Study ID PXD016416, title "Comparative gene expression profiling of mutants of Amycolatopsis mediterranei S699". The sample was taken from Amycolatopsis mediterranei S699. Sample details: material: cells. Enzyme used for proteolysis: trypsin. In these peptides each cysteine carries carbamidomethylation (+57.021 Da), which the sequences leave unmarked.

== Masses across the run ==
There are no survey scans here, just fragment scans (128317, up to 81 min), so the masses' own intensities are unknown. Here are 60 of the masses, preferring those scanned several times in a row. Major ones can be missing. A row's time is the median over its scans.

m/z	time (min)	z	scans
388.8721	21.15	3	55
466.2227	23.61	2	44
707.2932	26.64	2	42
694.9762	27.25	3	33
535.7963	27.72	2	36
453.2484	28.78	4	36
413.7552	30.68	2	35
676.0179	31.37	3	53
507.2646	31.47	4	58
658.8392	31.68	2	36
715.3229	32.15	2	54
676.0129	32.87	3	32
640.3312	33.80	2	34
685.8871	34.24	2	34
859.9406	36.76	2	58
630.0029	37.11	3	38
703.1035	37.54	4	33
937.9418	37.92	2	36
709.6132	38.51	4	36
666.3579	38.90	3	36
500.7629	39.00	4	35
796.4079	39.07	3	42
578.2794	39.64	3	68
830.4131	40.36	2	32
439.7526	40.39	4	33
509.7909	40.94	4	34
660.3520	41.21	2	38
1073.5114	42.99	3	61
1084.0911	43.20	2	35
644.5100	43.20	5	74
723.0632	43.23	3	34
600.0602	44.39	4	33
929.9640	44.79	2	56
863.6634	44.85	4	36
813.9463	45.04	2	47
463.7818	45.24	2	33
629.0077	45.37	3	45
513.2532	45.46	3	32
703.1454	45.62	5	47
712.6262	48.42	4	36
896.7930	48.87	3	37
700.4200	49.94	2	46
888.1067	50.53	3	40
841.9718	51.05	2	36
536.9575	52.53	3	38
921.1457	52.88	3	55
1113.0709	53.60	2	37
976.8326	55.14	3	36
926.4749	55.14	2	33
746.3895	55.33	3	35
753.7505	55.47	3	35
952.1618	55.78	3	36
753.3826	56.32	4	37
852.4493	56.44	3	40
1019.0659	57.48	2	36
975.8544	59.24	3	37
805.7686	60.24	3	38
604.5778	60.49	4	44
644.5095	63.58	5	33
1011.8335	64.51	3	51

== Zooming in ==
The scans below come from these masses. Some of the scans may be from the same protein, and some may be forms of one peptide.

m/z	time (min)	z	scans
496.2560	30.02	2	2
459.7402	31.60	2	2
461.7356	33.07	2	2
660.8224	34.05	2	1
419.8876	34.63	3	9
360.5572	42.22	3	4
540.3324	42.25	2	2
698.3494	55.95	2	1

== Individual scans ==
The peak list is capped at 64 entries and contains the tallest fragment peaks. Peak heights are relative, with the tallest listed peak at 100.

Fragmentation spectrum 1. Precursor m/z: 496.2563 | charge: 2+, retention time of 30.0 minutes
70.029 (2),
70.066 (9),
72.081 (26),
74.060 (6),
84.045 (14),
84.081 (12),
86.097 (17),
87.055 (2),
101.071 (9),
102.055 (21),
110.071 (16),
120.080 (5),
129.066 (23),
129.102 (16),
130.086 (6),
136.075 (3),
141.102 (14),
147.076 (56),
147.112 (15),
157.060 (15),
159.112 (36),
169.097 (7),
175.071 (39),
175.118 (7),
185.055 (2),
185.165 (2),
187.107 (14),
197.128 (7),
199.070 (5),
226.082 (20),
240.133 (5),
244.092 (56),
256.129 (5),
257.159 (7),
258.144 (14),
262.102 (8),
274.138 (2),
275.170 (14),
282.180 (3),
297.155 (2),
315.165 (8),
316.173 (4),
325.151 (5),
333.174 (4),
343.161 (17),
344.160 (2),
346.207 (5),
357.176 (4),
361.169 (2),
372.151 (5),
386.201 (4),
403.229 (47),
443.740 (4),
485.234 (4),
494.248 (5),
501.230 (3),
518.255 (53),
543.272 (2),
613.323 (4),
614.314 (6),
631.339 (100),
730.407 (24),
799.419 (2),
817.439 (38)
Leading candidate: SSSVLDGAQK
ID confidence: 0.99
Other candidates: -
Source protein: Phenylacetic acid degradation oxidoreductase (RAM_07965, A0A9R0NSX7)
Assigned peaks:
  72.08 imm. V
  84.05 imm. Q-NH3
  84.08 imm. K-NH3
  86.10 imm. L/I
  101.07 imm. Q
  129.07 int GA
  129.10 y_1-H2O
  130.09 y_1-NH3
  147.08 a_2
  147.11 y_1
  157.06 b_2-H2O
  159.11 int SV-CO
  169.10 int SV-H2O
  175.07 b_2
  187.11 int SV
  244.09 b_3-H2O
  256.13 int SSV-H2O
  257.16 y_2-H2O
  258.14 y_2-NH3
  262.10 b_3
  274.14 int SSV
  275.17 y_2
  316.17 y_6^2+
  333.17 a_4
  343.16 b_4-H2O
  346.21 y_3
  357.18 int LDGA
  361.17 b_4
  372.15 int DGAQ
  386.20 y_4-NH3
  403.23 y_4
  501.23 y_5-NH3
  518.26 y_5
  613.32 y_6-H2O
  614.31 y_6-NH3
  631.34 y_6
  730.41 y_7
  817.44 y_8

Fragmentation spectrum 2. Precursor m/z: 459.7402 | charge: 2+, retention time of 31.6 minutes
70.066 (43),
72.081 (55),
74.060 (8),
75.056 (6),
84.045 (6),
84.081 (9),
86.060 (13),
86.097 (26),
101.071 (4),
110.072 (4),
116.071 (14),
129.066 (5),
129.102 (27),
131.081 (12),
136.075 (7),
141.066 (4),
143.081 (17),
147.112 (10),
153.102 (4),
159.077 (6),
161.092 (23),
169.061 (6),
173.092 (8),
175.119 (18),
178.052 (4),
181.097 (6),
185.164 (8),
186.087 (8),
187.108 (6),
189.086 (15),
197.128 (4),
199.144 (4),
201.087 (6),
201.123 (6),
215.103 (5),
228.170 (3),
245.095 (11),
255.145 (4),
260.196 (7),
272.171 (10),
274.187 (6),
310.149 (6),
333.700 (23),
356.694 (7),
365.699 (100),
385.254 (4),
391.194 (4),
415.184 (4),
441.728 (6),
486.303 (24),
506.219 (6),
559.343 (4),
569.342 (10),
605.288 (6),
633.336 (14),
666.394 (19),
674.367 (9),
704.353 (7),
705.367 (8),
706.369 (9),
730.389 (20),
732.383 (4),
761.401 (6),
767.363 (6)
Leading candidate: STPM(+15.99)TLPR
ID confidence: 0.99
Other candidates: -
Source protein: Phenylacetic acid degradation oxidoreductase (RAM_07965, A0A9R0NSX7)
Assigned peaks:
  70.07 imm. P
  74.06 imm. T
  86.10 imm. L/I
  161.09 a_2
  175.12 y_1
  189.09 b_2
  245.10 int PM(+15.99)
  255.15 y_2-NH3
  272.17 y_2
  333.70 y_6-CH4SO^2+
  356.69 y_6-H2O^2+
  365.70 y_6^2+
  385.25 y_3
  486.30 y_4
  569.34 y_5-CH4SO
  633.34 y_5
  666.39 y_6-CH4SO
  730.39 y_6
Probably mixed in: VDVVDTDR/2 at m/z 459.73, with b_2 215.10, y_3 391.19, y_4 506.22, y_5 605.29, y_6 704.35

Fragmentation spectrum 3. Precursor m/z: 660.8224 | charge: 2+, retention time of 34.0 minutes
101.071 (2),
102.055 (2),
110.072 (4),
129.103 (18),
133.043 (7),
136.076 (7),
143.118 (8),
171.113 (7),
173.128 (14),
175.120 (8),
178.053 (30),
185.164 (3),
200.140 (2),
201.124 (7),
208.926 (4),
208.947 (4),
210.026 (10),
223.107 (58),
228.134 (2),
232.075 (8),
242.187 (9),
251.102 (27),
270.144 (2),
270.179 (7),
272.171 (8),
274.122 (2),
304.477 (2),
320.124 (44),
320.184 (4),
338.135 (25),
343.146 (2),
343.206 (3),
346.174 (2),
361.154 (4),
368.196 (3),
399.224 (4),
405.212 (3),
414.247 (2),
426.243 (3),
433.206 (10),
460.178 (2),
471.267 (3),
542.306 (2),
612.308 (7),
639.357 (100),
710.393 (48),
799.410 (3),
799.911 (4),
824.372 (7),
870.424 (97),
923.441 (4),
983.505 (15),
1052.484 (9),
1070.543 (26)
Leading candidate: SYSICAPAGAAPR
ID confidence: 0.99
Other candidates: -
Source protein: Phenylacetic acid degradation oxidoreductase (RAM_07965, A0A9R0NSX7)
Assigned peaks:
  133.04 imm. C(cam)
  136.08 imm. Y
  173.13 int SI-CO
  175.12 y_1
  201.12 int SI
  223.11 a_2
  232.08 int CA
  251.10 b_2
  272.17 y_2
  274.12 int IC
  320.12 b_3-H2O
  320.18 y_7^2+
  338.14 b_3
  343.15 int SIC-H2O
  343.21 y_3
  361.15 int SIC
  368.20 int PAGAA
  414.25 y_4
  433.21 b_4-H2O
  471.27 y_5
  542.31 y_6
  639.36 y_7
  710.39 y_8
  870.42 y_9
  983.51 y_10
  1070.54 y_11

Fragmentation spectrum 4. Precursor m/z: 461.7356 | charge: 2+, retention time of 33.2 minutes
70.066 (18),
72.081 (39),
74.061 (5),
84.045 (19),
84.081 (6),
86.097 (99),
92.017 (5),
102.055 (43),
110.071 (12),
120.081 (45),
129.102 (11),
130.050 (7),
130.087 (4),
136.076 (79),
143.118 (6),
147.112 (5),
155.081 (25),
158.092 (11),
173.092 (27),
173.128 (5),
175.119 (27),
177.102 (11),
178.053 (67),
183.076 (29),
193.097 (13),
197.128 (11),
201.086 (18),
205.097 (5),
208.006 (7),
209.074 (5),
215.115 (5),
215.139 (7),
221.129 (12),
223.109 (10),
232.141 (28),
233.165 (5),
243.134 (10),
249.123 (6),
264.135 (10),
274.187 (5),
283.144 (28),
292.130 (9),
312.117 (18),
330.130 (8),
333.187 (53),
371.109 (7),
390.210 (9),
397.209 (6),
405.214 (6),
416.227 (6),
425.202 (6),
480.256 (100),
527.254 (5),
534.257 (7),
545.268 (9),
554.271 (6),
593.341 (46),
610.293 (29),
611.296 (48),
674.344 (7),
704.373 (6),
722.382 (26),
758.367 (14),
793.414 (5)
Leading candidate: EAELFTGR
ID confidence: 0.99
Other candidates: -
Source protein: Phenylacetic acid degradation oxidoreductase (RAM_07965, A0A9R0NSX7)
Assigned peaks:
  74.06 imm. T
  84.05 imm. E-H2O
  86.10 imm. L/I
  102.06 a_1
  120.08 imm. F
  158.09 y_1-NH3
  173.09 a_2
  175.12 y_1
  183.08 b_2-H2O
  201.09 b_2
  215.12 y_2-NH3
  215.14 int EL-CO
  221.13 int FT-CO
  232.14 y_2
  243.13 int EL
  249.12 int FT
  312.12 b_3-H2O
  330.13 b_3
  333.19 y_3
  397.21 y_7^2+
  425.20 b_4-H2O
  480.26 y_4
  593.34 y_5
  704.37 y_6-H2O
  722.38 y_6
  793.41 y_7

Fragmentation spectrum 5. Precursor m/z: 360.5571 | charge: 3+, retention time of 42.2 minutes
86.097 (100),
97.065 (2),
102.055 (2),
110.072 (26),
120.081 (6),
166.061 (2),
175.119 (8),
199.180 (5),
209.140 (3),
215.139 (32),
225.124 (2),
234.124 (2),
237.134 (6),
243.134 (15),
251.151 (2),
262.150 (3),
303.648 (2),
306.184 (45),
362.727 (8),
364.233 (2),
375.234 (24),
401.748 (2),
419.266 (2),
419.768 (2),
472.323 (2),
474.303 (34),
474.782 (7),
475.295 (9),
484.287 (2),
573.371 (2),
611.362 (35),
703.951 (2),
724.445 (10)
Leading candidate: LELIHVLSR
ID confidence: 0.99
Other candidates: -
Source protein: Phenylacetic acid degradation oxidoreductase (RAM_07965, A0A9R0NSX7)
Assigned peaks:
  86.10 imm. L/I
  102.06 imm. E
  110.07 imm. H
  175.12 y_1
  209.14 int HV-CO
  215.14 a_2
  225.12 b_2-H2O
  237.13 int HV
  243.13 b_2
  251.15 int IH
  262.15 y_2
  306.18 y_5^2+
  362.73 y_6^2+
  364.23 int LIH
  375.23 y_3
  419.27 y_7^2+
  419.77 y_7^2+ isotope
  474.30 y_4
  474.78 y_8-H2O^2+
  611.36 y_5
  724.45 y_6

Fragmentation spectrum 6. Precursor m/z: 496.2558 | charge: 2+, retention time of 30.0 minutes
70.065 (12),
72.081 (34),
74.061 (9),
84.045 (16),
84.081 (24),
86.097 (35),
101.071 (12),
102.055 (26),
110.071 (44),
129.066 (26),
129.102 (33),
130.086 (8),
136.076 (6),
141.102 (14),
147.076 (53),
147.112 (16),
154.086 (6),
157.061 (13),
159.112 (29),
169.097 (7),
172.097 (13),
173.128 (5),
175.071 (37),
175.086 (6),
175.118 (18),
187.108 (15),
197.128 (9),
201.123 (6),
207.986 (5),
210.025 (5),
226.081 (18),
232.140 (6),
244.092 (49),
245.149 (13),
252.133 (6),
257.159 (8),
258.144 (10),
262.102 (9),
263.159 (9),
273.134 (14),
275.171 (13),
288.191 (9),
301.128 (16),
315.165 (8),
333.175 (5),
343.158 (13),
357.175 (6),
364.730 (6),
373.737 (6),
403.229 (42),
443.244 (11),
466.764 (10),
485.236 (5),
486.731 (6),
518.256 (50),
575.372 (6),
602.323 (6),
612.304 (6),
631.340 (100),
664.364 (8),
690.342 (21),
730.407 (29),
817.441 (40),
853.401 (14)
Same precursor as scan 1 and at about the same time. Recurring here: that scan's b_3, y_1, y_2, y_4, y_5, y_6, y_7 and y_8.
Leading candidate: SSSVLDGAQK
ID confidence: 0.99
Other candidates: -
Source protein: Phenylacetic acid degradation oxidoreductase (RAM_07965, A0A9R0NSX7)
Assigned peaks:
  72.08 imm. V
  84.05 imm. Q-NH3
  84.08 imm. K-NH3
  86.10 imm. L/I
  101.07 imm. Q
  129.07 int GA
  129.10 y_1-H2O
  130.09 y_1-NH3
  147.08 a_2
  147.11 y_1
  157.06 b_2-H2O
  159.11 int SV-CO
  169.10 int SV-H2O
  175.07 b_2
  187.11 int SV
  244.09 b_3-H2O
  257.16 y_2-H2O
  258.14 y_2-NH3
  262.10 b_3
  275.17 y_2
  343.16 b_4-H2O
  357.18 int LDGA
  403.23 y_4
  518.26 y_5
  631.34 y_6
  730.41 y_7
  817.44 y_8

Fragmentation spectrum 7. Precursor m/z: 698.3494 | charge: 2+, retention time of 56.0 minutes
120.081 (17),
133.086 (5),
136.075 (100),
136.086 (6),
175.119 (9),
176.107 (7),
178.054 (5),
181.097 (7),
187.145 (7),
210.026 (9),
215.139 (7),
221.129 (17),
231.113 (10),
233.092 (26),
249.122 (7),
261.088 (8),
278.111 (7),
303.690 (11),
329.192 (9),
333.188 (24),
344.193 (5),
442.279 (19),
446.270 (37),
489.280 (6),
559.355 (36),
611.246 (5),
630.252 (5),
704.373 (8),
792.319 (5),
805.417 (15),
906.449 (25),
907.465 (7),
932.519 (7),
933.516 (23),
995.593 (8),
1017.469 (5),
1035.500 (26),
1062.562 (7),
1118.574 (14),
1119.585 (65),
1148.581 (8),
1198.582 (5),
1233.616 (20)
Leading candidate: no confident match

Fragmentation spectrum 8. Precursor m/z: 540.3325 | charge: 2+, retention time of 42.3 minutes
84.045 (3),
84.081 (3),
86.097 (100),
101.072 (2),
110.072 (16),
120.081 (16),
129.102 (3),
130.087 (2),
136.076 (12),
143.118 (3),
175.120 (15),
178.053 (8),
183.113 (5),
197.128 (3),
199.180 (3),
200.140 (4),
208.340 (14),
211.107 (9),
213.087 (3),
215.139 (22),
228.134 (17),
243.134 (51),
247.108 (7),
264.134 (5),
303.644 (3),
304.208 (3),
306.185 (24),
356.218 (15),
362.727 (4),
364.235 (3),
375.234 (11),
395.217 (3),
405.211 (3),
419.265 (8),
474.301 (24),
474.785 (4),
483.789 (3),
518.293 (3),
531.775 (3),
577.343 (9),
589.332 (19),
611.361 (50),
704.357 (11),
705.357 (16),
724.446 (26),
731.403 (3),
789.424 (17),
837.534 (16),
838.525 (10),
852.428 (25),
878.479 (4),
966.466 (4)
Same neutral mass as scan 5, in a different charge state and at about the same time. Shared peaks include that scan's y_1, y_3, y_4, y_5, y_5^2+, y_6, y_6^2+ and y_7^2+.
Leading candidate: LELIHVLSR
ID confidence: 0.99
Other candidates: -
Source protein: Phenylacetic acid degradation oxidoreductase (RAM_07965, A0A9R0NSX7)
Assigned peaks:
  84.05 imm. E-H2O
  86.10 imm. L/I
  110.07 imm. H
  175.12 y_1
  215.14 a_2
  243.13 b_2
  306.19 y_5^2+
  356.22 b_3
  362.73 y_6^2+
  364.24 int LIH
  375.23 y_3
  419.27 y_7^2+
  474.30 y_4
  474.79 y_8-H2O^2+
  483.79 y_8^2+
  611.36 y_5
  724.45 y_6
  837.53 y_7
Probably mixed in: LNFDALTER/2 at m/z 539.78, with b_2 228.13, y_3 405.21, y_4 518.29, y_5 589.33, y_6 704.36

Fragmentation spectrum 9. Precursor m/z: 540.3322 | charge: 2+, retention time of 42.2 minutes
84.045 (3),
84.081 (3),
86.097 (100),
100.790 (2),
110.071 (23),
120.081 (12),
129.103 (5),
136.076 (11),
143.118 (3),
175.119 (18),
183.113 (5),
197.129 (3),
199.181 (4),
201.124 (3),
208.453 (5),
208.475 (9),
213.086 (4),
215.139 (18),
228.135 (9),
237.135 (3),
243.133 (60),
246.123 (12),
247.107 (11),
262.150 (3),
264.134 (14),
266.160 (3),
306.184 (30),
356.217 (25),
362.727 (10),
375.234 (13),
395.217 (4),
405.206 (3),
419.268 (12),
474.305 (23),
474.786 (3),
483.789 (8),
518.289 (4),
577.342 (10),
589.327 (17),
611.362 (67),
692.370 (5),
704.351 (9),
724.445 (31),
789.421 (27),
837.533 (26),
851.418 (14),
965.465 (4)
Same neutral mass as scan 5, in a different charge state and at about the same time. The peaks in common include scan 5's y_2, y_3, y_4, y_5, y_5^2+, y_6, y_6^2+ and y_7^2+.
Leading candidate: LELIHVLSR
ID confidence: 0.99
Other candidates: -
Source protein: Phenylacetic acid degradation oxidoreductase (RAM_07965, A0A9R0NSX7)
Assigned peaks:
  84.05 imm. E-H2O
  86.10 imm. L/I
  110.07 imm. H
  175.12 y_1
  183.11 int LS-H2O
  201.12 int LS
  215.14 a_2
  237.14 int HV
  243.13 b_2
  262.15 y_2
  306.18 y_5^2+
  356.22 b_3
  362.73 y_6^2+
  375.23 y_3
  419.27 y_7^2+
  474.31 y_4
  474.79 y_8-H2O^2+
  483.79 y_8^2+
  611.36 y_5
  724.45 y_6
  837.53 y_7
Probably mixed in: LNFDALTER/2 at m/z 539.78, with b_2 228.14, y_3 405.21, y_4 518.29, y_5 589.33, y_8 965.47

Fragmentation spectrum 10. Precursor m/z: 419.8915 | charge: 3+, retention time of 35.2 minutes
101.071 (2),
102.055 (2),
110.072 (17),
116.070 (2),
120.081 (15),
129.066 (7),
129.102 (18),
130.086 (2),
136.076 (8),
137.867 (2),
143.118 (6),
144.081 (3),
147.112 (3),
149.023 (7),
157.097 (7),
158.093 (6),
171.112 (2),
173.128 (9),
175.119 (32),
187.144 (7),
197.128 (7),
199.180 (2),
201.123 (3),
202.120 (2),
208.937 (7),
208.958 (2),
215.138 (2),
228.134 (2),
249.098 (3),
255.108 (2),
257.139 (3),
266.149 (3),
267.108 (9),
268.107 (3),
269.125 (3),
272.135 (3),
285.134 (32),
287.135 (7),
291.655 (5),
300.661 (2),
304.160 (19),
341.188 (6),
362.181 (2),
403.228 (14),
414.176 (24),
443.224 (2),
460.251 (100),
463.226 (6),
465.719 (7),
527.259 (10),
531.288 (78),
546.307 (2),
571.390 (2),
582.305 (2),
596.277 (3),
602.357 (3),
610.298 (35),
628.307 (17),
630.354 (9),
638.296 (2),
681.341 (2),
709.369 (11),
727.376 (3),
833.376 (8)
Leading candidate: FHELTVAGVER
ID confidence: 0.99
Other candidates: -
Source protein: Phenylacetic acid degradation oxidoreductase (RAM_07965, A0A9R0NSX7)
Assigned peaks:
  101.07 int AG-CO
  102.06 imm. E
  110.07 imm. H
  120.08 imm. F
  129.07 int AG
  129.10 int GV-CO
  143.12 int VA-CO
  157.10 int GV
  158.09 y_1-NH3
  171.11 int VA
  173.13 int TV-CO
  175.12 y_1
  187.14 int LT-CO
  197.13 int LT-H2O
  201.12 int TV
  202.12 y_3^2+
  215.14 int LT
  228.13 int VAG
  249.10 int HE-H2O
  257.14 a_2
  266.15 y_5^2+
  267.11 int HE
  285.13 b_2
  287.14 y_2-NH3
  304.16 y_2
  403.23 y_3
  414.18 b_3
  443.22 y_4-NH3
  460.25 y_4
  527.26 b_4
  531.29 y_5
  610.30 b_5-H2O
  628.31 b_5
  630.35 y_6
  709.37 b_6-H2O
  727.38 b_6

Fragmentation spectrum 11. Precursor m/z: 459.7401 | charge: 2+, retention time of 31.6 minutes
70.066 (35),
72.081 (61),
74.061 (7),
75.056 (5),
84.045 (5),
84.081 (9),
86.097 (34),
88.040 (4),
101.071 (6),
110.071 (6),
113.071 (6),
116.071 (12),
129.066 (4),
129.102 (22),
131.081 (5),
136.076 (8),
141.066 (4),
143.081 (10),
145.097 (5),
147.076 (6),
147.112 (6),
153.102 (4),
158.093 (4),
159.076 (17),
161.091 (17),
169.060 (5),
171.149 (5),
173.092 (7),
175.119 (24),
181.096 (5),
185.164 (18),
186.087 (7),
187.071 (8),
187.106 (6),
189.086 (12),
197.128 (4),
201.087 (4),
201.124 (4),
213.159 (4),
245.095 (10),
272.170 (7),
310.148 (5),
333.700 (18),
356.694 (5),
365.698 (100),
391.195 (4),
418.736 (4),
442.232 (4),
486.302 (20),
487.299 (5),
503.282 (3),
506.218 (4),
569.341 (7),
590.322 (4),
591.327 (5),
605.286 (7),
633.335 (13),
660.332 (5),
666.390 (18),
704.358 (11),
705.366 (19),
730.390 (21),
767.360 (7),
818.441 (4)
Same precursor as scan 2 and at about the same time. Shared peaks include scan 2's b_2, y_1, y_2, y_4, y_5, y_6 and y_6^2+.
Leading candidate: STPM(+15.99)TLPR
ID confidence: 0.99
Other candidates: -
Source protein: Phenylacetic acid degradation oxidoreductase (RAM_07965, A0A9R0NSX7)
Assigned peaks:
  70.07 imm. P
  74.06 imm. T
  86.10 imm. L/I
  158.09 y_1-NH3
  161.09 a_2
  175.12 y_1
  189.09 b_2
  245.10 int PM(+15.99)
  272.17 y_2
  333.70 y_6-CH4SO^2+
  356.69 y_6-H2O^2+
  365.70 y_6^2+
  486.30 y_4
  569.34 y_5-CH4SO
  633.34 y_5
  666.39 y_6-CH4SO
  730.39 y_6
Probably mixed in: VDVVDTDR/2 at m/z 459.73, with y_3 391.20, y_4 506.22, y_5 605.29, y_6 704.36

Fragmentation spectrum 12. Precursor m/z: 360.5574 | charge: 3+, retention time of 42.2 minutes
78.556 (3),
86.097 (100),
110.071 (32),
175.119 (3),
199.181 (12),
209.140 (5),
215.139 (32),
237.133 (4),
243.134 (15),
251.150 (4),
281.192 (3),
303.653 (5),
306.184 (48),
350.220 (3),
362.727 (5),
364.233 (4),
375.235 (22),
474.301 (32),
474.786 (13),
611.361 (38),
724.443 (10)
Same neutral mass as scan 8, at another charge and at about the same time. Shared peaks include that scan's b_2, y_1, y_3, y_4, y_5, y_5^2+, y_6 and y_6^2+.
Leading candidate: LELIHVLSR
ID confidence: 0.99
Other candidates: -
Source protein: Phenylacetic acid degradation oxidoreductase (RAM_07965, A0A9R0NSX7)
Assigned peaks:
  86.10 imm. L/I
  110.07 imm. H
  175.12 y_1
  209.14 int HV-CO
  215.14 a_2
  237.13 int HV
  243.13 b_2
  251.15 int IH
  306.18 y_5^2+
  350.22 int IHV
  362.73 y_6^2+
  364.23 int LIH
  375.24 y_3
  474.30 y_4
  474.79 y_8-H2O^2+
  611.36 y_5
  724.44 y_6

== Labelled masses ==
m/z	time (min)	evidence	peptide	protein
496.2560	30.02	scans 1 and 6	SSSVLDGAQK	Phenylacetic acid degradation oxidoreductase (A0A9R0NSX7)
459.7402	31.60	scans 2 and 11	STPM(+15.99)TLPR	Phenylacetic acid degradation oxidoreductase (A0A9R0NSX7)
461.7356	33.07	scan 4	EAELFTGR	Phenylacetic acid degradation oxidoreductase (A0A9R0NSX7)
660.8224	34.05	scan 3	SYSICAPAGAAPR	Phenylacetic acid degradation oxidoreductase (A0A9R0NSX7)
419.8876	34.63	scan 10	FHELTVAGVER	Phenylacetic acid degradation oxidoreductase (A0A9R0NSX7)
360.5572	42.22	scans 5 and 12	LELIHVLSR	Phenylacetic acid degradation oxidoreductase (A0A9R0NSX7)
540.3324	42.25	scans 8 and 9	LELIHVLSR	Phenylacetic acid degradation oxidoreductase (A0A9R0NSX7)
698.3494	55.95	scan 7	unlabelled	-

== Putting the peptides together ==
- Scans 1, 2, 3, 4, 5, 6, 8, 9, 10, 11 and 12: 6 peptides of Phenylacetic acid degradation oxidoreductase (RAM_07965, A0A9R0NSX7). These scans cover residues 4-14, 56-68, 168-176, 180-187 and 271-288 of its 350 residues.